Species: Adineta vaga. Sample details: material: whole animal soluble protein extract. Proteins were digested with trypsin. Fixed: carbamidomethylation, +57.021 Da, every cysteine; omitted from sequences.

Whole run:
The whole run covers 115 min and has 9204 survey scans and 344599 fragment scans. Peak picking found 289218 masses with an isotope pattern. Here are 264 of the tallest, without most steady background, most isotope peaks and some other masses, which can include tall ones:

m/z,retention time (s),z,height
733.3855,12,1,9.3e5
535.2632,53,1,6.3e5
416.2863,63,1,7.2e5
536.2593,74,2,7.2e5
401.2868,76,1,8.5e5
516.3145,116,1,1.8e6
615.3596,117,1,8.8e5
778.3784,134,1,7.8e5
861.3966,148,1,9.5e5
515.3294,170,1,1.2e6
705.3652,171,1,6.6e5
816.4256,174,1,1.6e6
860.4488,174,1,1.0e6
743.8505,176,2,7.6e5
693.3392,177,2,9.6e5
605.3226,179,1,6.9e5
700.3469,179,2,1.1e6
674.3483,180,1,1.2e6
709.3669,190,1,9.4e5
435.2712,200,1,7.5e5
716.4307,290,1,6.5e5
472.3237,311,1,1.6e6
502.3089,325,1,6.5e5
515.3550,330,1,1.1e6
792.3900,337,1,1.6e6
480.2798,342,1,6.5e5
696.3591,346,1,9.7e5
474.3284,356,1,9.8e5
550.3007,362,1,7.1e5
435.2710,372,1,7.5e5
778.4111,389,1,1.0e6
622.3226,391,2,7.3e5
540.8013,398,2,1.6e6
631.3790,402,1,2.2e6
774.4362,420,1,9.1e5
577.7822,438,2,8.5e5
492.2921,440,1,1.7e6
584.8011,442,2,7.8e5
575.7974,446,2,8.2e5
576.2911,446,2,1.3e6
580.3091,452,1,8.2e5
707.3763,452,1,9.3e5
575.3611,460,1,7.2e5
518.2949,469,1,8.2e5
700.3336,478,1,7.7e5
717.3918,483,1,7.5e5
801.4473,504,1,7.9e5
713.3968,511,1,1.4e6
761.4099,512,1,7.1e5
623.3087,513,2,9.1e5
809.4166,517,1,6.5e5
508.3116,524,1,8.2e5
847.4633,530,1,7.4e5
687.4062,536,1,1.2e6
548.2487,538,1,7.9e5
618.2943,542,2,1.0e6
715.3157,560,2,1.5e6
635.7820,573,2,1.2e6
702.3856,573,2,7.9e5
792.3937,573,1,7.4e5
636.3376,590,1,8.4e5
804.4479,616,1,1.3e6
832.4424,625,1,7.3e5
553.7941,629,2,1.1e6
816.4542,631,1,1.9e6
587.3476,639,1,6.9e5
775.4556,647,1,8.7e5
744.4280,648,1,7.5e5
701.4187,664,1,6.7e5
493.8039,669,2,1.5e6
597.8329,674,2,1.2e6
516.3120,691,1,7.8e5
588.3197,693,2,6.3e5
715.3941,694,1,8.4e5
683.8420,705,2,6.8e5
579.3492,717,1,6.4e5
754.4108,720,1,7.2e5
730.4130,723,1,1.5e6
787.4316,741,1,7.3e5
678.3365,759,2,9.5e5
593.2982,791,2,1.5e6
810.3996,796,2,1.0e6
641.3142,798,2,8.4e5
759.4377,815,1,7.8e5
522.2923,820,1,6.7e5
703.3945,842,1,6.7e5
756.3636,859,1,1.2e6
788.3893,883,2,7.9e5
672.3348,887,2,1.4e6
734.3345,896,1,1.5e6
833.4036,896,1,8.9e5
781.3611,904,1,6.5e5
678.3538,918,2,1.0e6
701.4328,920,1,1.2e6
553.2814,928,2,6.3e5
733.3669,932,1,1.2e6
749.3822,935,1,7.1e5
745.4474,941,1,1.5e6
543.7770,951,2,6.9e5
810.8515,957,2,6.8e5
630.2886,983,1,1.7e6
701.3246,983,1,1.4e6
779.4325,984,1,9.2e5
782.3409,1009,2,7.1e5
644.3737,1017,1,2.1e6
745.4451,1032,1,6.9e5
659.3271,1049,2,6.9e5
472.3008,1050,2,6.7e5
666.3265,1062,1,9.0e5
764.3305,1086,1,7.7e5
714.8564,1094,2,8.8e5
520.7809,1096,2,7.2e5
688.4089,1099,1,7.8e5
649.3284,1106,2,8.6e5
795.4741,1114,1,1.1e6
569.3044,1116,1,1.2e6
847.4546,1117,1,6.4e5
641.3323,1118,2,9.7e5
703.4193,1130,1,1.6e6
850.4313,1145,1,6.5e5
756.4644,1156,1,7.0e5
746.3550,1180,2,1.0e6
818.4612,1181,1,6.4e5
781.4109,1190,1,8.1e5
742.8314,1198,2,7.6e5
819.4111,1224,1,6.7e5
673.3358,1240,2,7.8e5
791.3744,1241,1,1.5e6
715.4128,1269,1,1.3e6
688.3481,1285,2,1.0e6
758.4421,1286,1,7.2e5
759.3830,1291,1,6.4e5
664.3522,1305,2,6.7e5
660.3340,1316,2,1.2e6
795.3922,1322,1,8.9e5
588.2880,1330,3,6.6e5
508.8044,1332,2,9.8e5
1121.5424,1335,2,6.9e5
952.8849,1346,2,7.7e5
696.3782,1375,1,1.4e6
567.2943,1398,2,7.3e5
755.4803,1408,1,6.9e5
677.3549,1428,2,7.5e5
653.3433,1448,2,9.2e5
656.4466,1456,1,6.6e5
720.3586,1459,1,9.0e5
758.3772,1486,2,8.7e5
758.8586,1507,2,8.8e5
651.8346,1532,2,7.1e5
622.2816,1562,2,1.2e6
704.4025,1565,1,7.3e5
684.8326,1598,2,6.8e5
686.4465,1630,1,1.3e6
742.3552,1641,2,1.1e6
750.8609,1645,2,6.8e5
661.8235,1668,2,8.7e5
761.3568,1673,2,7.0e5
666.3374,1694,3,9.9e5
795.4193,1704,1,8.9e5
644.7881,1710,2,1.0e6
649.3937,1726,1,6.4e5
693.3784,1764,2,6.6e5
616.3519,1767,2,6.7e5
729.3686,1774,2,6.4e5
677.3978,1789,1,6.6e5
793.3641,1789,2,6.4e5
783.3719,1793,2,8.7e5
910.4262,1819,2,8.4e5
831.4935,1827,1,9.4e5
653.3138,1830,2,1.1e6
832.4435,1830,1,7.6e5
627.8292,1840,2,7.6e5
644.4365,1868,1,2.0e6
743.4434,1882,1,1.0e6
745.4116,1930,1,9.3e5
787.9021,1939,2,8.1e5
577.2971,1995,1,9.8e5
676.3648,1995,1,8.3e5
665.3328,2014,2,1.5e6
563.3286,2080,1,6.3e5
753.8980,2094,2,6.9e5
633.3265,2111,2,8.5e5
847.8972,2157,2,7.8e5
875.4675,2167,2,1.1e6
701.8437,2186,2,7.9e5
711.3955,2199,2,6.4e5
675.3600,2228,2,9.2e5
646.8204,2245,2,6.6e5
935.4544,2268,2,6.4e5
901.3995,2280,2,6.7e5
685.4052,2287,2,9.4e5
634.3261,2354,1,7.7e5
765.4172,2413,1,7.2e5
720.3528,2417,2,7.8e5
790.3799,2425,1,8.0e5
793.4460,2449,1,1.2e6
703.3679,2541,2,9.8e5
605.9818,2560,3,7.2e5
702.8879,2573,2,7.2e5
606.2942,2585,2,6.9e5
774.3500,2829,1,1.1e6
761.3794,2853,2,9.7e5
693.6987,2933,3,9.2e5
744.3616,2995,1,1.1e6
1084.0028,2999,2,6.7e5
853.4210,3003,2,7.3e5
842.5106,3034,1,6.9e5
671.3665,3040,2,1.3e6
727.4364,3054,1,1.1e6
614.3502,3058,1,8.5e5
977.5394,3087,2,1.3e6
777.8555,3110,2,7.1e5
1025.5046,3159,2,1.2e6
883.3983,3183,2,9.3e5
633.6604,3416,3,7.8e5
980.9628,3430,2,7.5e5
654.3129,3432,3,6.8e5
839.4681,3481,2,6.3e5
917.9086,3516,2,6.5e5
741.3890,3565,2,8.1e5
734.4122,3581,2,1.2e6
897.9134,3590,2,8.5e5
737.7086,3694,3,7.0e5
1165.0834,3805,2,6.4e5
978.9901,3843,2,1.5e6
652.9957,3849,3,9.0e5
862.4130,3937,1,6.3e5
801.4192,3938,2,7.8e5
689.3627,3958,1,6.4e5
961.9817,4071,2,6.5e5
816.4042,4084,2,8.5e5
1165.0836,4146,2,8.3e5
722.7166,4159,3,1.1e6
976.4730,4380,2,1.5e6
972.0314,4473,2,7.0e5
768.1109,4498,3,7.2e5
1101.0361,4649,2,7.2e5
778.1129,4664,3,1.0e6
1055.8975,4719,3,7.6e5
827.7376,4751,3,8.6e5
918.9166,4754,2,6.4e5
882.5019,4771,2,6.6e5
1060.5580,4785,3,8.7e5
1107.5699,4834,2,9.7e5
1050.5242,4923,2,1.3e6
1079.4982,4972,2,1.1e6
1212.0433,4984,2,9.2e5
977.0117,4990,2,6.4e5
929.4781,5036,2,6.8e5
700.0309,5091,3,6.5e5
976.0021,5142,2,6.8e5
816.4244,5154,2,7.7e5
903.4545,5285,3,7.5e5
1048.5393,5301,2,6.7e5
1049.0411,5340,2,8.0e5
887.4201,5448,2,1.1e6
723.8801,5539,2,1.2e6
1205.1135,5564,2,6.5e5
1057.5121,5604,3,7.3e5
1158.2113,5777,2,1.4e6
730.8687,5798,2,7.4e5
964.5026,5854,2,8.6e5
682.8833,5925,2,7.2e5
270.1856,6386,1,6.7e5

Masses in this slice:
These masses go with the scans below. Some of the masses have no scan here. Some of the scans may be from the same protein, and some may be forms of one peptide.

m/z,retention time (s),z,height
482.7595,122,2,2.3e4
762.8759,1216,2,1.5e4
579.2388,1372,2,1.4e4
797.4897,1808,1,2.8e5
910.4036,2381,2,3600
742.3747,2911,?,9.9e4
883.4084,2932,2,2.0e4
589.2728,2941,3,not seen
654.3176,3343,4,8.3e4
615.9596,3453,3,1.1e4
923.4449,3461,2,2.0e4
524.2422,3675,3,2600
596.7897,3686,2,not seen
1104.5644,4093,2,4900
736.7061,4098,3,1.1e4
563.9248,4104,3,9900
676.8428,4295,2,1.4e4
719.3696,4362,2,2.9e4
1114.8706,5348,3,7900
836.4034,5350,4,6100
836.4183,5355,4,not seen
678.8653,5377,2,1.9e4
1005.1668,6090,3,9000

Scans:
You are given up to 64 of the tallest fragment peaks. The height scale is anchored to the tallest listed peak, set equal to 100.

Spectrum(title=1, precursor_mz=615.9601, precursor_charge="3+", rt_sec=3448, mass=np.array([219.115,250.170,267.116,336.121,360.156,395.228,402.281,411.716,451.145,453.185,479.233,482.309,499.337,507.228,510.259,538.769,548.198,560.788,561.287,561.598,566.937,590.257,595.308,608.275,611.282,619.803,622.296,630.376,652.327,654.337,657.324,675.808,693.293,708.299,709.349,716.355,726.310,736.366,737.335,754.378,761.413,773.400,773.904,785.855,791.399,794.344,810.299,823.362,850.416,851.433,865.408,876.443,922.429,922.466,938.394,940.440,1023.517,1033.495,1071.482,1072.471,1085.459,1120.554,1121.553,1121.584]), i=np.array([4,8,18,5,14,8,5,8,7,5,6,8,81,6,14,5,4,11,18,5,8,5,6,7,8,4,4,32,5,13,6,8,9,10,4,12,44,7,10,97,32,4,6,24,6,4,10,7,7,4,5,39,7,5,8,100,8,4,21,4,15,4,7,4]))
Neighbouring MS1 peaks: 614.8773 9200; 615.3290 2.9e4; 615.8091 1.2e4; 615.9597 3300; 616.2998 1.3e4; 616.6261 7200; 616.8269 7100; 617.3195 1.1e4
Peaks accounted for:
m/z 402.28: y3 +VKR
m/z 499.34: y4 +P
m/z 250.17: y4++
m/z 630.38: y5 +M
m/z 761.41: y6 +M
m/z 876.44: y7 +D
m/z 1023.52: y8 +F
m/z 1120.55: y9 +P
m/z 560.79: y9++
m/z 675.81: y11++ +DD
m/z 785.86: y13++ +GY
m/z 566.94: y14+++ +K
m/z 611.28: b5
m/z 726.31: b6 +D
m/z 823.36: b7 +P
m/z 1085.46: b9 +FD
m/z 482.31: y4-NH3
m/z 479.23: b4-NH3
m/z 708.30: b6-H2O
m/z 336.12: internal GYD
m/z 360.16: internal DPF
m/z 451.15: internal GYDD
Top candidate: FKGYDDPFDMMPVKR - secure, 99%

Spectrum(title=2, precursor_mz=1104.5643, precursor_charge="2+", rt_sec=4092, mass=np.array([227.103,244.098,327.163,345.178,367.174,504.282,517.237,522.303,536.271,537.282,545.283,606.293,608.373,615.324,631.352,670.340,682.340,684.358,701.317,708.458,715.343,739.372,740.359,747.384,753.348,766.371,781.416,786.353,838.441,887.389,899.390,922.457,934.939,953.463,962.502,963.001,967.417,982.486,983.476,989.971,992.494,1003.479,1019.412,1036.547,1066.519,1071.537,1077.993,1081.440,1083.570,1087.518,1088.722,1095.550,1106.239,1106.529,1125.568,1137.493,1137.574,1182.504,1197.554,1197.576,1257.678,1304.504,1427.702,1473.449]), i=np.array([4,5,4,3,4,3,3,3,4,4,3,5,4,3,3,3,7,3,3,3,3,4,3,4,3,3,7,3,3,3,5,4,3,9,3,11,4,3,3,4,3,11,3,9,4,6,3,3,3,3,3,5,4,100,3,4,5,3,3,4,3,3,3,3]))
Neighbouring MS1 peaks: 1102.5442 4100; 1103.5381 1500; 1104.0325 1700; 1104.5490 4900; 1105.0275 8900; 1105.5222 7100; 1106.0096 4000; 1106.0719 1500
Peaks accounted for:
m/z 631.35: y5
m/z 1071.54: y9
m/z 536.27: y9++
m/z 1427.70: y13
m/z 962.50: y17++
m/z 682.34: b5
m/z 781.42: b6 +V
m/z 838.44: b7 +G
m/z 953.46: b8 +D
m/z 1137.57: b10 +LA
m/z 1125.57: y10-NH3
m/z 1095.55: precursor-H2O++
Top candidate: HFHIFVGDLAPEVDQNTIR - probable, 90%

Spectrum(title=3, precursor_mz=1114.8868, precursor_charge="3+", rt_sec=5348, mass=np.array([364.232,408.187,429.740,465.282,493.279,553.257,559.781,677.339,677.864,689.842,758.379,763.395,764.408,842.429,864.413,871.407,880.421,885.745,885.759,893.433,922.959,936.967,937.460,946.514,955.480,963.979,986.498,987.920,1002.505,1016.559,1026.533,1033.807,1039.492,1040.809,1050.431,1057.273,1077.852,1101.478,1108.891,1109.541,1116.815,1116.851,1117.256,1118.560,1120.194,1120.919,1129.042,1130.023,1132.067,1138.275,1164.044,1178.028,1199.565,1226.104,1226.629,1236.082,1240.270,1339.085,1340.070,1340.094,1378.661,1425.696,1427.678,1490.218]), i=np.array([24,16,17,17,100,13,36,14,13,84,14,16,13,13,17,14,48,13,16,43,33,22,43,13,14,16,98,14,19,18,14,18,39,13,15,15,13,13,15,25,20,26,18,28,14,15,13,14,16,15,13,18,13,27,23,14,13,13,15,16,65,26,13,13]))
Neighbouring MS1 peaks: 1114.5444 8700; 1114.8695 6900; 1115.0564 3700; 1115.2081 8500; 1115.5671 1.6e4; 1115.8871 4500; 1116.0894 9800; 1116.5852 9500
Peaks accounted for:
m/z 1016.56: y10
m/z 986.50: y18++
m/z 1425.70: y26++
m/z 1490.22: y27++ +E
m/z 1039.49: y28+++ +H
m/z 364.23: b3 +IIH
m/z 493.28: b4 +E
m/z 893.43: b8
m/z 1164.04: b20++
m/z 1199.57: b21++ +A
m/z 677.34: b12-H2O++
m/z 1226.10: b22-H2O++
m/z 465.28: a4
m/z 1108.89: precursor-H2O+++
Top candidate: IIHEPTSDPYAFIEFTEHQAAANALLAMNK - uncertain, 60%

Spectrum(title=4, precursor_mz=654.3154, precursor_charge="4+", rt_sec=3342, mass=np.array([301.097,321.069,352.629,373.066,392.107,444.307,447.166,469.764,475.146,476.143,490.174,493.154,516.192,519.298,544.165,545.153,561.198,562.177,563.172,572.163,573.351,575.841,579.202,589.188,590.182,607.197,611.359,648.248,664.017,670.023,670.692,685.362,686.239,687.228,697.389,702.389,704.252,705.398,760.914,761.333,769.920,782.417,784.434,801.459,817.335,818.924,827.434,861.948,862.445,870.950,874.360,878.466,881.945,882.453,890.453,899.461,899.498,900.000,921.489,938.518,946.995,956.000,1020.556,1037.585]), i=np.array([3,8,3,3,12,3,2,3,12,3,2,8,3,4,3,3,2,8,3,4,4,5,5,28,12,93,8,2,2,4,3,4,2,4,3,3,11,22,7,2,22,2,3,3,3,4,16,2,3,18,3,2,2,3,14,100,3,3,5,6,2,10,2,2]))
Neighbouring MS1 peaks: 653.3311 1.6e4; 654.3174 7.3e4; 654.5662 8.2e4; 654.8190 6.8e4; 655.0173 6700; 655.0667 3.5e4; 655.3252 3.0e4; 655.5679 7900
Peaks accounted for:
m/z 782.42: y13++
m/z 899.46: y15++ +YA
m/z 956.00: y16++ +L
m/z 704.25: b7
m/z 352.63: b7++
m/z 817.34: b8 +L
m/z 890.45: y15-H2O++
m/z 947.00: y16-H2O++
m/z 686.24: b7-H2O
Top candidate: M[Oxidation]HGSGAM[Oxidation]LYADRRIYTGGWLNGR - uncertain, 60%

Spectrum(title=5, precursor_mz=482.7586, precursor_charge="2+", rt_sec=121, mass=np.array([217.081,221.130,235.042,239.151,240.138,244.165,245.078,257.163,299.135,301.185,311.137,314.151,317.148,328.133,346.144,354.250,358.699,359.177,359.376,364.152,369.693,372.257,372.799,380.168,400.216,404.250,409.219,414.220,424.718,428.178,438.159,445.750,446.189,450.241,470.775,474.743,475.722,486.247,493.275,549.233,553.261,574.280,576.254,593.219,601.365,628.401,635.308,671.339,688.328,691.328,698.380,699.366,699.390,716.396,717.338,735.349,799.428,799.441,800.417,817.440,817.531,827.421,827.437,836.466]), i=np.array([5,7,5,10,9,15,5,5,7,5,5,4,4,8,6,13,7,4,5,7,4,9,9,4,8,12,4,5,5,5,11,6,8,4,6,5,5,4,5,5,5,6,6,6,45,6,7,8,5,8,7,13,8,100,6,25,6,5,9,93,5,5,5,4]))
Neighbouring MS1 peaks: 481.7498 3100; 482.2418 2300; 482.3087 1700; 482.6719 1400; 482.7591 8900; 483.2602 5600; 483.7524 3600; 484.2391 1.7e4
Peaks accounted for:
m/z 244.17: y2 +PK
m/z 372.26: y3 +K
m/z 601.37: y5 +TQ
m/z 301.19: y5++
m/z 716.40: y6 +D
m/z 358.70: y6++
m/z 817.44: y7 +T
m/z 409.22: y7++
m/z 364.15: b3 +FTD
m/z 354.25: y3-H2O
m/z 698.38: y6-H2O
m/z 699.37: y6-NH3
m/z 799.43: y7-H2O
m/z 800.42: y7-NH3
m/z 400.22: y7-H2O++
m/z 346.14: b3-H2O
m/z 221.13: a2
m/z 217.08: internal TD
m/z 446.19: internal TDTQ
Top candidate: FTDTQKPK - favoured, 75%

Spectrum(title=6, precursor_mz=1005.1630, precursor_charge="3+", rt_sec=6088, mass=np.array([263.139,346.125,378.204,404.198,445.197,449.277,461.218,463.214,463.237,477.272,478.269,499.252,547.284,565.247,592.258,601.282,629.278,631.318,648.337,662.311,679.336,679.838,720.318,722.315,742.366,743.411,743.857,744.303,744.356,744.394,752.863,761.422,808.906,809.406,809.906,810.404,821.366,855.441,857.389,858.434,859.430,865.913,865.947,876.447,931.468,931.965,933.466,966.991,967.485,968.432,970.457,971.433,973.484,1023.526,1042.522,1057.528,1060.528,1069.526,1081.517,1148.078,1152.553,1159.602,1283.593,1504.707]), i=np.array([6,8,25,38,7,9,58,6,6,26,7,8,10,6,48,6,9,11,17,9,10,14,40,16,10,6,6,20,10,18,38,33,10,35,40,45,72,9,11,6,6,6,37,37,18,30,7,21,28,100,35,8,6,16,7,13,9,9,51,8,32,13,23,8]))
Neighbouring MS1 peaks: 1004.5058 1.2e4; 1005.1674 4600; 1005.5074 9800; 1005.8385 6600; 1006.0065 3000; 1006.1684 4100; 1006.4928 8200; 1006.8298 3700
Peaks accounted for:
m/z 404.20: y3 +PCK
m/z 461.22: y4 +G
m/z 592.26: y5 +M
m/z 720.32: y6 +Q
m/z 821.37: y7 +T
m/z 968.43: y8 +F
m/z 1081.52: y9 +L
m/z 1152.55: y10 +A
m/z 1283.59: y11 +M
m/z 1069.53: y19++
m/z 378.20: b3 +TLY
m/z 477.27: b4 +V
m/z 648.34: b6 +GN
m/z 761.42: b7 +L
m/z 876.45: b8 +D
m/z 1060.53: b10 +PS
m/z 1159.60: b11 +V
m/z 1504.71: b14 +SEE
m/z 631.32: b6-NH3
m/z 743.41: b7-H2O
m/z 744.39: b7-NH3
m/z 858.43: b8-H2O
m/z 859.43: b8-NH3
m/z 1042.52: b10-H2O
m/z 449.28: a4
m/z 263.14: internal YV
m/z 346.13: internal SEE
m/z 463.24: internal MALF
m/z 629.28: internal PSVSEE
Top candidate: TLYVGNLDPSVSEELLMALFTQMGPCK - secure, 99%

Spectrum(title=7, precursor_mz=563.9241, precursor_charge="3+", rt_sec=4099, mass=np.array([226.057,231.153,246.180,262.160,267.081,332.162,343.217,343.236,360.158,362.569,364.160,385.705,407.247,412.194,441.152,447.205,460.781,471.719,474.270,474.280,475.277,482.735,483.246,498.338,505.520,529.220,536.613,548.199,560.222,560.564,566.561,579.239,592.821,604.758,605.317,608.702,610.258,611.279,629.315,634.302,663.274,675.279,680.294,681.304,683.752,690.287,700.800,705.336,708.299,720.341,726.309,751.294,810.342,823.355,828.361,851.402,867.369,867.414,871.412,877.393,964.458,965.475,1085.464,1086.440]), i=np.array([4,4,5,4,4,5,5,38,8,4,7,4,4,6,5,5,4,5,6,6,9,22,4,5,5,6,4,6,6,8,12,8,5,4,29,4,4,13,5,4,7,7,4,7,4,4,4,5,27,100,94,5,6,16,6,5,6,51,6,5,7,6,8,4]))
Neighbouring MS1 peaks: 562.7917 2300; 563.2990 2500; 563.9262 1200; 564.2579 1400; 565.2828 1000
Relative to scan 1, the neutral mass is about 156.11 Da lighter. Shared peaks include scan 1's b5, b6, b7 and b9. Shifted by that mass: that scan's y3 to 246.18 (y2 here), y4 to 343.24 (y3 here), y5 to 474.27 (y4 here), y6 to 605.32 (y5 here), y7 to 720.34 (y6 here).
Peaks accounted for:
m/z 246.18: y2 +VK
m/z 343.24: y3 +P
m/z 474.27: y4 +M
m/z 605.32: y5 +M
m/z 720.34: y6 +D
m/z 867.41: y7 +F
m/z 964.46: y8 +P
m/z 482.74: y8++
m/z 611.28: b5
m/z 726.31: b6 +D
m/z 823.36: b7 +P
m/z 1085.46: b9 +FD
m/z 708.30: b6-H2O
m/z 360.16: internal DPF
Top candidate: FKGYDDPFDMMPVK - secure, 99%

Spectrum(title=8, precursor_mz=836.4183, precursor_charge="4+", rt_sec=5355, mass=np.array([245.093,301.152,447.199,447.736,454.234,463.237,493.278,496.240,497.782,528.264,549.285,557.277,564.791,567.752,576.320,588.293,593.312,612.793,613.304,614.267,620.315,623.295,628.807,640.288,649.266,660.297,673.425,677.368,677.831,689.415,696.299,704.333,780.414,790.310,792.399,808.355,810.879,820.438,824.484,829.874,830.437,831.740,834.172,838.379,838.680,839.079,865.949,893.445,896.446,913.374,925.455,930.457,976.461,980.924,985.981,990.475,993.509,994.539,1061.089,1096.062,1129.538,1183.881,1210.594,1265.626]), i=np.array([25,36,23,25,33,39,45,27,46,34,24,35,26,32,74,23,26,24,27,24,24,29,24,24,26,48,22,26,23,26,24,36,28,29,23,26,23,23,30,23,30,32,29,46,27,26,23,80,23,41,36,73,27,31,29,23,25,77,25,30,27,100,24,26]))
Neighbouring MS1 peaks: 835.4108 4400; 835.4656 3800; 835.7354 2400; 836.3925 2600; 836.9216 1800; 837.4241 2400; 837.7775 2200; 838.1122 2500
Peaks accounted for:
m/z 463.24: y4
m/z 576.32: y5 +L
m/z 528.26: y15+++
m/z 620.32: y17+++ +EF
m/z 493.28: b4
m/z 893.45: b8
m/z 990.48: b9 +P
m/z 612.79: b11++ +YA
Top candidate: IIHEPTSDPYAFIEFTEHQAAANALLAMNK - probable, 90%

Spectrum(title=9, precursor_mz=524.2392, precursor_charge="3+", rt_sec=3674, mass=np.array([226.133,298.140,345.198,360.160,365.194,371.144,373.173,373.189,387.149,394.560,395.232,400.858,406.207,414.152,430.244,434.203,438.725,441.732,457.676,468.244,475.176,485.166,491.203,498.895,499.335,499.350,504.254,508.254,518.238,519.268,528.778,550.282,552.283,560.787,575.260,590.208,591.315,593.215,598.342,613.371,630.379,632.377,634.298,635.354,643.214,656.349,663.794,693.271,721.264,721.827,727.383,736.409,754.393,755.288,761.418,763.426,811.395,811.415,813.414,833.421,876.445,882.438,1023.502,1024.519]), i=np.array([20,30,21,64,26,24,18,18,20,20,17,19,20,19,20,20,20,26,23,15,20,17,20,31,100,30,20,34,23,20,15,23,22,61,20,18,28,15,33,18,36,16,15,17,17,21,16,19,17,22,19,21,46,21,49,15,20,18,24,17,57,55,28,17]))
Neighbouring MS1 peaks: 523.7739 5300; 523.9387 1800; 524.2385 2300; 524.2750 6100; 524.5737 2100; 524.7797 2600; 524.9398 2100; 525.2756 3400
Compared with scan 1, the neutral mass is about 275.16 Da lighter. Shared peaks include that scan's y4, y5, y6, y7, y8 and y9++.
Peaks accounted for:
m/z 499.34: y4
m/z 630.38: y5 +M
m/z 761.42: y6 +M
m/z 876.45: y7 +D
m/z 438.73: y7++
m/z 1023.50: y8 +F
m/z 560.79: y9++ +P
m/z 518.24: precursor-H2O+++
Top candidate: GYDDPFDMMPVKR - secure, 99%

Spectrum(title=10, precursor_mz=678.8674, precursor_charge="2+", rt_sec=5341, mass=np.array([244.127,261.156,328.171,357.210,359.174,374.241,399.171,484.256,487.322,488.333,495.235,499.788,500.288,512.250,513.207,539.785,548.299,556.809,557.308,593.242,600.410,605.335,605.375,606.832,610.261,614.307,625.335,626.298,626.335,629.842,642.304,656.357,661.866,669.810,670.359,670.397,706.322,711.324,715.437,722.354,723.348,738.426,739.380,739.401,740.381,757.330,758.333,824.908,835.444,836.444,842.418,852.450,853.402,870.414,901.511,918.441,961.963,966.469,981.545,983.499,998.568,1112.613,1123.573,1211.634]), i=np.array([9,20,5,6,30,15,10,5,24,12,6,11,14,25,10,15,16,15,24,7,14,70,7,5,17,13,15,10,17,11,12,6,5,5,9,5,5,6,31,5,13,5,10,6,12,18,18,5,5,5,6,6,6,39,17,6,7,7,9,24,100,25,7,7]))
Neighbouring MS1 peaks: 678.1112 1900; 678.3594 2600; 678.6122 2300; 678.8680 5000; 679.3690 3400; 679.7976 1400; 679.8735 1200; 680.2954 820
Peaks accounted for:
m/z 261.16: y2 +NK
m/z 374.24: y3 +L
m/z 487.32: y4 +I
m/z 600.41: y5 +I
m/z 715.44: y6 +D
m/z 901.51: y7 +W
m/z 998.57: y8 +P
m/z 499.79: y8++
m/z 1112.61: y9 +N
m/z 556.81: y9++
m/z 605.34: y10++ +P
m/z 359.17: b3 +FPN
m/z 642.30: b5 +PW
m/z 757.33: b6 +D
m/z 870.41: b7 +I
m/z 983.50: b8 +I
m/z 244.13: y2-NH3
m/z 357.21: y3-NH3
m/z 981.55: y8-NH3
m/z 548.30: y9-NH3++
m/z 966.47: b8-NH3
m/z 614.31: a5
m/z 842.42: a7
m/z 670.36: precursor-NH3++
m/z 495.24: internal PNPW
m/z 512.25: internal PWDI
m/z 513.21: internal NPWD
m/z 610.26: internal PNPWD
m/z 625.34: internal PWDII
m/z 723.35: internal PNPWDI
Top candidate: FPNPWDIILNK - secure, 99%

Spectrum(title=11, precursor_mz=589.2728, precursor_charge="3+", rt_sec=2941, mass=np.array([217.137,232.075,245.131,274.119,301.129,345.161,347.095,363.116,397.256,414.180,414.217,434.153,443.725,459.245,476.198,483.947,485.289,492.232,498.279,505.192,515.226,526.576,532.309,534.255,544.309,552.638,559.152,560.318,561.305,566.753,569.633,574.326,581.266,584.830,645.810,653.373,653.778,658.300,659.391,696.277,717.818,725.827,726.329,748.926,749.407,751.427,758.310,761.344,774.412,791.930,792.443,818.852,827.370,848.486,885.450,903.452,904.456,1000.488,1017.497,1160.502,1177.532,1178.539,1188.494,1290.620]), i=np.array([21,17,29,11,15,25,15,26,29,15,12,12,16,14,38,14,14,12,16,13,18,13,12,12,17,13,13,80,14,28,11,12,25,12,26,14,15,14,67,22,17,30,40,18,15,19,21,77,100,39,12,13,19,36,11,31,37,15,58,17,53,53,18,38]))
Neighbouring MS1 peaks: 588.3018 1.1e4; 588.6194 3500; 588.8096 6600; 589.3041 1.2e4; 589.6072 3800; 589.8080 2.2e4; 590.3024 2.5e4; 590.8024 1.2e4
Peaks accounted for:
m/z 397.26: y3 +HLK
m/z 560.32: y4 +Y
m/z 659.39: y5 +V
m/z 774.41: y6 +D
m/z 903.45: y7 +E
m/z 1017.50: y8 +N
m/z 1177.53: y9 +C
m/z 1290.62: y10 +I
m/z 645.81: y10++
m/z 725.83: y11++ +C
m/z 761.34: y12++ +A
m/z 245.13: b2 +LM
m/z 476.20: b4 +AC
m/z 885.45: y7-H2O
m/z 1160.50: y9-NH3
m/z 1188.49: b10-H2O
m/z 217.14: a2
m/z 232.08: internal AC
m/z 301.13: internal YH
m/z 345.16: internal ACI
m/z 363.12: internal MAC
m/z 434.15: internal CIC
m/z 505.19: internal ACIC
m/z 515.23: internal DVYH
m/z 726.33: y11++ isotope
m/z 1178.54: y9 isotope
Top candidate: LMACICNEDVYHLK - secure, 99%

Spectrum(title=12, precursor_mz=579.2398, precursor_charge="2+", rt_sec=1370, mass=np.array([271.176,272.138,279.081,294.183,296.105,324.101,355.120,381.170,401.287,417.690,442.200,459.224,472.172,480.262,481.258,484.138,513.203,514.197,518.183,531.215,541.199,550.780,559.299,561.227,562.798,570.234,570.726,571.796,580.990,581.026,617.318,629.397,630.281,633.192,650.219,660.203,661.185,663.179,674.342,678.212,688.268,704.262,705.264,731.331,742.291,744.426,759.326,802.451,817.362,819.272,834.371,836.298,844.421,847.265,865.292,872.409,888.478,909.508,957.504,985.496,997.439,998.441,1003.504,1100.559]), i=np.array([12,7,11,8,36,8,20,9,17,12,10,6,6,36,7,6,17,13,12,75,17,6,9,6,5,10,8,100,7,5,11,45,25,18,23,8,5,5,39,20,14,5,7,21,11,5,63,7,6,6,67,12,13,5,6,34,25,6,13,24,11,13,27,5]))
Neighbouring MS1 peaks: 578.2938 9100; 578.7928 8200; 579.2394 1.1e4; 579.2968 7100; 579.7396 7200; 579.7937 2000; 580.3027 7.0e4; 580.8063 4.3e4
Peaks accounted for:
m/z 294.18: y2 +FK
m/z 480.26: y3 +W
m/z 617.32: y4 +H
m/z 674.34: y5 +G
m/z 834.37: y6 +C
m/z 417.69: y6++
m/z 997.44: y7 +Y
m/z 324.10: b2 +CY
m/z 484.14: b3 +C
m/z 678.21: b5 +GH
m/z 660.20: b5-H2O
m/z 296.11: a2
m/z 650.22: a5
m/z 570.23: precursor-H2O++
m/z 570.73: precursor-NH3++
m/z 355.12: internal CGH
m/z 381.17: internal GHW
m/z 518.18: internal YCGH
m/z 541.20: internal CGHW
m/z 998.44: y7 isotope
Top candidate: CYCGHWFK - secure, 99%

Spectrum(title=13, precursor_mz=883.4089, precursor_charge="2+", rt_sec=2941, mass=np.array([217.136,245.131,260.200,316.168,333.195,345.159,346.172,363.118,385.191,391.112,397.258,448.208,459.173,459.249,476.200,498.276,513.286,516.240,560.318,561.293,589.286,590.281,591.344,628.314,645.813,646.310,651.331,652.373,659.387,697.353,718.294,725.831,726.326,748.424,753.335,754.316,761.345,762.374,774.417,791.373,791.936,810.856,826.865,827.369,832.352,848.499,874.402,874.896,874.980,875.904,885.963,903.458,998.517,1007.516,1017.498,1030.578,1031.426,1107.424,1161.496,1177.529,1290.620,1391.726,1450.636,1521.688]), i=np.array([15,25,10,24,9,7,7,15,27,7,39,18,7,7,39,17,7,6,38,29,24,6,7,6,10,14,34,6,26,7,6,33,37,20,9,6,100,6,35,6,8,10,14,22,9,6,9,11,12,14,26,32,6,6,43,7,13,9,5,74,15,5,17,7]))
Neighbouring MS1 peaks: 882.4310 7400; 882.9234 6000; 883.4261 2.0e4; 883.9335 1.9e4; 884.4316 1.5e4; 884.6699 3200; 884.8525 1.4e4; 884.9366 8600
Same neutral mass as scan 11, at another charge and at about the same time. Shared peaks include that scan's y6, y7, y8, y9, y10, y10++, y11++ and y12++.
Peaks accounted for:
m/z 260.20: y2 +LK
m/z 397.26: y3 +H
m/z 560.32: y4 +Y
m/z 659.39: y5 +V
m/z 774.42: y6 +D
m/z 903.46: y7 +E
m/z 1017.50: y8 +N
m/z 1177.53: y9 +C
m/z 1290.62: y10 +I
m/z 645.81: y10++
m/z 1450.64: y11 +C
m/z 725.83: y11++
m/z 1521.69: y12 +A
m/z 761.35: y12++
m/z 826.87: y13++ +M
m/z 245.13: b2 +LM
m/z 316.17: b3 +A
m/z 476.20: b4 +C
m/z 589.29: b5 +I
m/z 1107.42: b9
m/z 217.14: a2
m/z 448.21: a4
m/z 561.29: a5
m/z 874.40: precursor-H2O++
m/z 874.90: precursor-NH3++
m/z 345.16: internal ACI
m/z 363.12: internal MAC
m/z 513.29: internal VYHL
m/z 646.31: y10++ isotope
m/z 827.37: y13++ isotope
Top candidate: LMACICNEDVYHLK - secure, 99%

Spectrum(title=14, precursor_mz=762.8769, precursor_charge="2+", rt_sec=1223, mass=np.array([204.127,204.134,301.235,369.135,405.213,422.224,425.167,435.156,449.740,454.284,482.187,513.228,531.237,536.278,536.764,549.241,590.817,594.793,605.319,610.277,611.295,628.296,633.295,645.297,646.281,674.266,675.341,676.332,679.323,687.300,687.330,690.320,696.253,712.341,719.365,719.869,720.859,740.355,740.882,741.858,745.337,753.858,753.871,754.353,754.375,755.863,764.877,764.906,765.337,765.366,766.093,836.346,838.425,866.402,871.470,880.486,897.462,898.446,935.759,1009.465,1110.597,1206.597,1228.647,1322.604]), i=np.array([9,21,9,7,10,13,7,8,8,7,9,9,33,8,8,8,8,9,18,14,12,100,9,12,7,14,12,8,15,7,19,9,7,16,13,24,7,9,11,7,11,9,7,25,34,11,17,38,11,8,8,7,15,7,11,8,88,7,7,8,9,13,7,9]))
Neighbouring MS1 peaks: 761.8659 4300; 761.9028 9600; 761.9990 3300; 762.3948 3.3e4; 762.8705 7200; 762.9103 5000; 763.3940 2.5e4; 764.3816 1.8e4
Peaks accounted for:
m/z 204.13: y2 +GK
m/z 531.24: y5 +PDD
m/z 628.30: y6 +P
m/z 838.43: y8 +PL
m/z 605.32: y11++ +SQR
m/z 719.37: y13++ +PM
m/z 687.33: b6
m/z 897.46: b8 +PL
m/z 1206.60: b11 +PPD
m/z 513.23: y5-H2O
m/z 610.28: y6-H2O
m/z 594.79: b11-H2O++
m/z 753.87: precursor-H2O++
m/z 754.38: precursor-NH3++
m/z 425.17: internal PPDD
m/z 482.19: internal PPDDG
Top candidate: SPMSQRPLPPDDGK - secure, 99%

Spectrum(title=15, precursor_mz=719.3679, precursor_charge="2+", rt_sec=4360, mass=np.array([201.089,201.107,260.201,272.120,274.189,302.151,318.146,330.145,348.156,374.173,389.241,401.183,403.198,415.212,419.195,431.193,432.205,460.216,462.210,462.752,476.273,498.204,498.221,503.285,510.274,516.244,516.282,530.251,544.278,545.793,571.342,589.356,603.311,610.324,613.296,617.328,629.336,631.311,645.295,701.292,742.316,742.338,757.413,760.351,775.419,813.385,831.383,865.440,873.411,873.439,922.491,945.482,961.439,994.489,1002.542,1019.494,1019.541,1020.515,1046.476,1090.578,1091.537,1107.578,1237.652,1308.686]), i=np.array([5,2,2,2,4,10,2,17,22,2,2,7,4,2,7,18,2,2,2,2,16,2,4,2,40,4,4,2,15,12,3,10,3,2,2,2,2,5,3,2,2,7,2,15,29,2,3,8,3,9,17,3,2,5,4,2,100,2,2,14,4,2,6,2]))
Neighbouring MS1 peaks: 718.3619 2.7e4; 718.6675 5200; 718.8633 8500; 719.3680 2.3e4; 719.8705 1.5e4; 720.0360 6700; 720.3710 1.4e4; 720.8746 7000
Peaks accounted for:
m/z 260.20: y2 +IK
m/z 389.24: y3 +E
m/z 476.27: y4 +S
m/z 589.36: y5 +I
m/z 775.42: y7 +GE
m/z 922.49: y8 +F
m/z 1019.54: y9 +P
m/z 510.27: y9++
m/z 1090.58: y10 +A
m/z 545.79: y10++
m/z 1237.65: y11 +F
m/z 1308.69: y12 +A
m/z 201.09: b2 +EA
m/z 348.16: b3 +F
m/z 419.20: b4 +A
m/z 516.24: b5 +P
m/z 571.34: y5-H2O
m/z 757.41: y7-H2O
m/z 610.32: y11-H2O++
m/z 330.15: b3-H2O
m/z 401.18: b4-H2O
m/z 645.30: b6-H2O
m/z 302.15: internal PFG
m/z 431.19: internal PFGE
m/z 544.28: internal PFGEI
m/z 631.31: internal PFGEIS
Top candidate: EAFAPFGEISEIK - secure, 99%

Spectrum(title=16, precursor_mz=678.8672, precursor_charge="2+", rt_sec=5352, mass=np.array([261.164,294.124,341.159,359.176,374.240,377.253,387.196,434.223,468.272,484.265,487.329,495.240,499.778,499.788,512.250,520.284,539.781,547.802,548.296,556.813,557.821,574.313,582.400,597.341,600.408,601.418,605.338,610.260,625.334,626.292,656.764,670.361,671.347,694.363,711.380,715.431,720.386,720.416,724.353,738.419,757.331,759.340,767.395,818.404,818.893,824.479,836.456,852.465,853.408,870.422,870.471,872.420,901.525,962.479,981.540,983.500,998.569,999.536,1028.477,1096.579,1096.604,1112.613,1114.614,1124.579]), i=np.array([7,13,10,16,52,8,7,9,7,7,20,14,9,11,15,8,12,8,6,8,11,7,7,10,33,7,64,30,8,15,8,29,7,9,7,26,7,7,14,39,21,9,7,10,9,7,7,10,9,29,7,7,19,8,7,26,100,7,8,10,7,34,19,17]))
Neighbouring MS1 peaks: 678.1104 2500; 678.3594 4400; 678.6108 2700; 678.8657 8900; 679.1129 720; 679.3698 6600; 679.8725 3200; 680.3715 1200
Same precursor as scan 10 and at about the same time. Recurring here: that scan's y5, y6, y7, y8, y8++, y9, y9++ and y10++.
Peaks accounted for:
m/z 374.24: y3 +LNK
m/z 487.33: y4 +I
m/z 600.41: y5 +I
m/z 715.43: y6 +D
m/z 901.53: y7 +W
m/z 998.57: y8 +P
m/z 499.79: y8++
m/z 1112.61: y9 +N
m/z 556.81: y9++
m/z 605.34: y10++ +P
m/z 359.18: b3 +FPN
m/z 757.33: b6 +PWD
m/z 870.42: b7 +I
m/z 983.50: b8 +I
m/z 1096.58: b9 +L
m/z 981.54: y8-NH3
m/z 547.80: y9-H2O++
m/z 548.30: y9-NH3++
m/z 341.16: b3-H2O
m/z 670.36: precursor-NH3++
m/z 495.24: internal PNPW
m/z 512.25: internal PWDI
m/z 610.26: internal PNPWD
m/z 625.33: internal PWDII
m/z 738.42: internal PWDIIL
Top candidate: FPNPWDIILNK - secure, 99%

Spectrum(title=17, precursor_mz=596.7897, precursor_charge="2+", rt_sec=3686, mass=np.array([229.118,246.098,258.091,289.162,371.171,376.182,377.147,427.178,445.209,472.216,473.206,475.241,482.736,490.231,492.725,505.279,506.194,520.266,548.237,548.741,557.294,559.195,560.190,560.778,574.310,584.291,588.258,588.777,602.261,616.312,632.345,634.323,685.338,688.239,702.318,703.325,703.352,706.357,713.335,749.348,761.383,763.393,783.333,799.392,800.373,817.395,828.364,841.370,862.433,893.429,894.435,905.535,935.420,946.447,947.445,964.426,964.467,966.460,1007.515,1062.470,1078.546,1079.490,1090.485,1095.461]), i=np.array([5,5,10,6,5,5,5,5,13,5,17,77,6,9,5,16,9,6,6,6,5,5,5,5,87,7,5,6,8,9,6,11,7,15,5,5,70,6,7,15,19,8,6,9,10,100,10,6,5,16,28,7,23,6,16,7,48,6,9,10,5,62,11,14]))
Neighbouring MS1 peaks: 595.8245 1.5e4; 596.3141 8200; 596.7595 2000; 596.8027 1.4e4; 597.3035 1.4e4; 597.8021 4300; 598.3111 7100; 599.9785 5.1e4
Peaks accounted for:
m/z 289.16: y2 +NR
m/z 475.24: y3 +W
m/z 574.31: y4 +V
m/z 703.35: y5 +E
m/z 817.40: y6 +N
m/z 964.47: y7 +F
m/z 482.74: y7++
m/z 1079.49: y8 +D
m/z 229.12: b2 +LD
m/z 490.23: b4 +FN
m/z 685.34: y5-H2O
m/z 799.39: y6-H2O
m/z 800.37: y6-NH3
m/z 946.45: y7-H2O
m/z 947.45: y7-NH3
m/z 1062.47: y8-NH3
m/z 472.22: b4-H2O
m/z 473.21: b4-NH3
m/z 377.15: internal DFN
Top candidate: LDFNEVWNR - secure, 99%

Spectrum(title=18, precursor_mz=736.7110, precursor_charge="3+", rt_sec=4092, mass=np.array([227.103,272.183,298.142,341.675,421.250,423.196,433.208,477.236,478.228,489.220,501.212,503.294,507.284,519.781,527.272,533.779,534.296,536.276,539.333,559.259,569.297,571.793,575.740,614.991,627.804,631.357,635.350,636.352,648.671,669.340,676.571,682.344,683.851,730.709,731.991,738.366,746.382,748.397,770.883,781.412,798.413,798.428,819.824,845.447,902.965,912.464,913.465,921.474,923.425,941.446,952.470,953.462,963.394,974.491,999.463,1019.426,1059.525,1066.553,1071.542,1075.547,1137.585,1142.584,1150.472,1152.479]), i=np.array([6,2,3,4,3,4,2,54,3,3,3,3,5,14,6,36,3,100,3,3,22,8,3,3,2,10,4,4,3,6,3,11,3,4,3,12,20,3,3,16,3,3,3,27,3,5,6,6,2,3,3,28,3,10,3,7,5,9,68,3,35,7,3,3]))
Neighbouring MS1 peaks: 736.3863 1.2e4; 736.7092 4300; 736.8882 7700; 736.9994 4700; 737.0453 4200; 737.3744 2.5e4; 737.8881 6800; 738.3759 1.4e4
Same neutral mass as scan 2, in a different charge state and at about the same time. Shared peaks include that scan's b5, b6, b8, b10, y5, y9 and y9++.
Peaks accounted for:
m/z 503.29: y4
m/z 631.36: y5 +Q
m/z 746.38: y6 +D
m/z 845.45: y7 +V
m/z 974.49: y8 +E
m/z 1071.54: y9 +P
m/z 536.28: y9++
m/z 1142.58: y10 +A
m/z 571.79: y10++
m/z 682.34: b5
m/z 341.68: b5++
m/z 781.41: b6 +V
m/z 953.46: b8 +GD
m/z 477.24: b8++
m/z 1066.55: b9 +L
m/z 533.78: b9++
m/z 1137.59: b10 +A
m/z 569.30: b10++
m/z 527.27: y9-H2O++
m/z 730.71: precursor-H2O+++
m/z 227.10: internal PE
m/z 298.14: internal APE
Top candidate: HFHIFVGDLAPEVDQNTIR - secure, 99%
Apparently also in the isolation window: STNTKDDAEGMFNYDVFVR (3+, m/z 737.00): y5 635.35, y6 798.41, y7 912.46, b10 1019.43, y8 1059.53, b11 1150.47

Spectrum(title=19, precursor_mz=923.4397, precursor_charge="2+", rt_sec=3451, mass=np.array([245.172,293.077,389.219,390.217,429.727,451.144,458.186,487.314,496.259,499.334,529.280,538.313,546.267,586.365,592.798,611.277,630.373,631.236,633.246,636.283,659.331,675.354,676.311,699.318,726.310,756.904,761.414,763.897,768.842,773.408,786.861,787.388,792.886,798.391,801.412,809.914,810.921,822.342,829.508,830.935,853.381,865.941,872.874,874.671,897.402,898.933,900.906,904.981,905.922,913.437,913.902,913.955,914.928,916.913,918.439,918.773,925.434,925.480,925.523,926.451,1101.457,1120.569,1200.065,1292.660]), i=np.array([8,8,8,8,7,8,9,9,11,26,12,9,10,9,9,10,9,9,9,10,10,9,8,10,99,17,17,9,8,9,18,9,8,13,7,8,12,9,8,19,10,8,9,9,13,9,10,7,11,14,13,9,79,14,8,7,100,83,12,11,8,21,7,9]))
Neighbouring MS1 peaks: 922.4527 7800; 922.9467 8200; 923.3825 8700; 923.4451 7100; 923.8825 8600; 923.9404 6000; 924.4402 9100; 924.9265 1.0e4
Same neutral mass as scan 1, in a different charge state and at about the same time. Shared peaks include that scan's b5, b6, y4, y5, y6 and y9.
Peaks accounted for:
m/z 499.33: y4
m/z 630.37: y5 +M
m/z 761.41: y6 +M
m/z 1120.57: y9 +PFD
m/z 496.26: b4
m/z 611.28: b5 +D
m/z 726.31: b6 +D
m/z 429.73: y7-H2O++
m/z 914.93: precursor-NH3++
m/z 451.14: internal GYDD
Top candidate: FKGYDDPFDMMPVKR - probable, 90%

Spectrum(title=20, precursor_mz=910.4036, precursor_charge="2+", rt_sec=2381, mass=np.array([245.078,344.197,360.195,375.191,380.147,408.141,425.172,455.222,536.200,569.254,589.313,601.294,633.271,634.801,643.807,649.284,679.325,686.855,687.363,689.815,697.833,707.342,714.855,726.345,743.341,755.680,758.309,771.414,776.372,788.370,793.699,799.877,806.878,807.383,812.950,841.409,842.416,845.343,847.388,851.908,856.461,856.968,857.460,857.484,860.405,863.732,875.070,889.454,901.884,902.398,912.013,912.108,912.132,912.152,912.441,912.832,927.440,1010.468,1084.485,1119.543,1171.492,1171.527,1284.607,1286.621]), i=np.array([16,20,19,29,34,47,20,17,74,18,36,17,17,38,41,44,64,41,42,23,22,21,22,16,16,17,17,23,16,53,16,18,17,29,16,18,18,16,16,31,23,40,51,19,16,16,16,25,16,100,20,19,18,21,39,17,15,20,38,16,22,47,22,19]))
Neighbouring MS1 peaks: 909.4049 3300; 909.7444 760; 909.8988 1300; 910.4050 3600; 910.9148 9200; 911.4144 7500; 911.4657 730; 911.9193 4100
Peaks accounted for:
m/z 589.31: y5
m/z 841.41: y7 +DH
m/z 1084.49: y9 +NE
m/z 1171.53: y10 +S
m/z 1284.61: y11 +L
m/z 788.37: y13++ +YQ
m/z 245.08: b2 +[Acetyl]-SD
m/z 408.14: b3 +Y
m/z 536.20: b4 +Q
m/z 649.28: b5 +L
m/z 697.83: y12-H2O++
m/z 380.15: a3
m/z 901.88: precursor-NH3++
m/z 842.42: y7 isotope
Top candidate: [Acetyl]-SDYQLSNEDHEALEK - probable, 85%

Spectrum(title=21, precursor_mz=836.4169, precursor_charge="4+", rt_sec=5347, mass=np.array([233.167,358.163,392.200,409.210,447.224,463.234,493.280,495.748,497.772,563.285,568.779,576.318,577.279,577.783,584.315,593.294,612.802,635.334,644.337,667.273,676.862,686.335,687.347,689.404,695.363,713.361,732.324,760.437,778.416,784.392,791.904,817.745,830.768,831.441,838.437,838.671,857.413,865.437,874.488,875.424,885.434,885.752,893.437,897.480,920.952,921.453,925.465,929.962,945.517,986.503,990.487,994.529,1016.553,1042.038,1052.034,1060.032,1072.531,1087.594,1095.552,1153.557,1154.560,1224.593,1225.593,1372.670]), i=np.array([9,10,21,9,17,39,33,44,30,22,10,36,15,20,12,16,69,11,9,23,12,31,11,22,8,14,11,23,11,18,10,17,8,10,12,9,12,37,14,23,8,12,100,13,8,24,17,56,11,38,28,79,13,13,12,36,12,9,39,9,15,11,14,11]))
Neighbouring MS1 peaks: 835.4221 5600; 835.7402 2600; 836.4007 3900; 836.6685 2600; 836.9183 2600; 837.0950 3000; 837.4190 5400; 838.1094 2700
Same precursor as scan 8 and at about the same time. Shared peaks include that scan's b4, b8, b9, b11++, y4 and y5.
Peaks accounted for:
m/z 392.20: y3 +MNK
m/z 463.23: y4 +A
m/z 576.32: y5 +L
m/z 689.40: y6 +L
m/z 760.44: y7 +A
m/z 874.49: y8 +N
m/z 945.52: y9 +A
m/z 1016.55: y10 +A
m/z 1087.59: y11 +A
m/z 676.86: y13++ +HQ
m/z 791.90: y15++ +TE
m/z 865.44: y16++ +F
m/z 929.96: y17++ +E
m/z 986.50: y18++ +I
m/z 1060.03: y19++ +F
m/z 1095.55: y20++ +A
m/z 1225.59: y22++ +PY
m/z 493.28: b4
m/z 778.42: b7 +PTS
m/z 893.44: b8 +D
m/z 447.22: b8++
m/z 990.49: b9 +P
m/z 495.75: b9++
m/z 1153.56: b10 +Y
m/z 577.28: b10++
m/z 1224.59: b11 +A
m/z 612.80: b11++
m/z 686.34: b12++ +F
m/z 885.43: b24+++
m/z 920.95: y17-H2O++
m/z 921.45: y17-NH3++
m/z 875.42: b8-H2O
m/z 577.78: b10++ isotope
Top candidate: IIHEPTSDPYAFIEFTEHQAAANALLAMNK - secure, 99%

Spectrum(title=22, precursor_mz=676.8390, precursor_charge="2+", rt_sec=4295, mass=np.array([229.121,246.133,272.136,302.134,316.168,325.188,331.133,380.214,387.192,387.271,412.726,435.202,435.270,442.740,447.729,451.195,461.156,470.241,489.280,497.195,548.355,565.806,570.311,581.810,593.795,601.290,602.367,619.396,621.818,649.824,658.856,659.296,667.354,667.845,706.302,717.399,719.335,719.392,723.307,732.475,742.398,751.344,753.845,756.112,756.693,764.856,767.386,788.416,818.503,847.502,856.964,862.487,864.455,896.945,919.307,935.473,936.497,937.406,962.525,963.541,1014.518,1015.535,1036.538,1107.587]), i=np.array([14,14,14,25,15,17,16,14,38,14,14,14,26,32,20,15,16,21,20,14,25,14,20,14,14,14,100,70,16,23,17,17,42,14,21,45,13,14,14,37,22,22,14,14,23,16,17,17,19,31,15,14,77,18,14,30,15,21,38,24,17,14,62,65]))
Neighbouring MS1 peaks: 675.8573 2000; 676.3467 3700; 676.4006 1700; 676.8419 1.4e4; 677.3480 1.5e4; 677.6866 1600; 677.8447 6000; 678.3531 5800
Peaks accounted for:
m/z 435.27: y3 +FIR
m/z 548.36: y4 +L
m/z 619.40: y5 +A
m/z 732.48: y6 +L
m/z 847.50: y7 +D
m/z 962.53: y8 +D
m/z 602.37: y5-NH3
Top candidate: SDSTDDLALFIR - probable, 95%

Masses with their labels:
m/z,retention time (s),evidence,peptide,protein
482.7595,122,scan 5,FTDTQKPK (uncertain),"Uncharacterized protein (A0A814XIL3), if the peptide is right"
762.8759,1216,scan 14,SPMSQRPLPPDDGK,Autophagy-related protein 13 (A0A814TGQ2)
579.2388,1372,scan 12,CYCGHWFK,Autophagy-related protein 13 (A0A814TGQ2)
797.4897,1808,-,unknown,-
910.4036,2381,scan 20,[Acetyl]-SDYQLSNEDHEALEK,Autophagy-related protein 13 (A0A814TGQ2)
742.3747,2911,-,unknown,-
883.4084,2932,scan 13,LMACICNEDVYHLK,Autophagy-related protein 13 (A0A814TGQ2)
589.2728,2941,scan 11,LMACICNEDVYHLK,Autophagy-related protein 13 (A0A814TGQ2)
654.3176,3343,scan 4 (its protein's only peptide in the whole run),M[Oxidation]HGSGAM[Oxidation]LYADRRIYTGGWLNGR (uncertain),"EGF-like domain-containing protein (A0A819EXC5), if the peptide is right (rests on one peptide)"
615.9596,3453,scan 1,FKGYDDPFDMMPVKR,Autophagy-related protein 13 (A0A814TGQ2)
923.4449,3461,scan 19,FKGYDDPFDMMPVKR,Autophagy-related protein 13 (A0A814TGQ2)
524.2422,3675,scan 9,GYDDPFDMMPVKR,Autophagy-related protein 13 (A0A814TGQ2)
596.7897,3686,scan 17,LDFNEVWNR,Uncharacterized protein (A0A814XIL3)
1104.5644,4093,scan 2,HFHIFVGDLAPEVDQNTIR,Uncharacterized protein (A0A814XIL3)
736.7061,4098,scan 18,HFHIFVGDLAPEVDQNTIR,Uncharacterized protein (A0A814XIL3)
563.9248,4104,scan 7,FKGYDDPFDMMPVK,Autophagy-related protein 13 (A0A814TGQ2)
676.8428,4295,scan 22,SDSTDDLALFIR,Autophagy-related protein 13 (A0A814TGQ2)
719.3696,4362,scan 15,EAFAPFGEISEIK,Uncharacterized protein (A0A814XIL3)
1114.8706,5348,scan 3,IIHEPTSDPYAFIEFTEHQAAANALLAMNK (uncertain),"Uncharacterized protein (A0A814XIL3), if the peptide is right"
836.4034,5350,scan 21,IIHEPTSDPYAFIEFTEHQAAANALLAMNK,Uncharacterized protein (A0A814XIL3)
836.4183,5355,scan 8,IIHEPTSDPYAFIEFTEHQAAANALLAMNK,Uncharacterized protein (A0A814XIL3)
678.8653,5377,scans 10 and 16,FPNPWDIILNK,Autophagy-related protein 13 (A0A814TGQ2)
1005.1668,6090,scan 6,TLYVGNLDPSVSEELLMALFTQMGPCK,a variant or close relative of Uncharacterized protein (A0A814XIL3)

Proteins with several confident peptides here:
- Scans 1, 7, 9, 10, 11, 12, 13, 14, 16, 19, 20 and 22: 9 peptides of Autophagy-related protein 13 (XAT740_LOCUS21508, A0A814TGQ2, Adineta ricciae). These scans cover residues 51-64, 67-77, 86-100, 120-133, 145-152, 167-181 and 535-546 of its 595 residues.
- Scans 2, 6, 8, 15, 17, 18 and 21: 5 peptides of Uncharacterized protein (XAT740_LOCUS24225, A0A814XIL3, Adineta ricciae) or of its close relatives. Scans 3 and 5 may belong here too.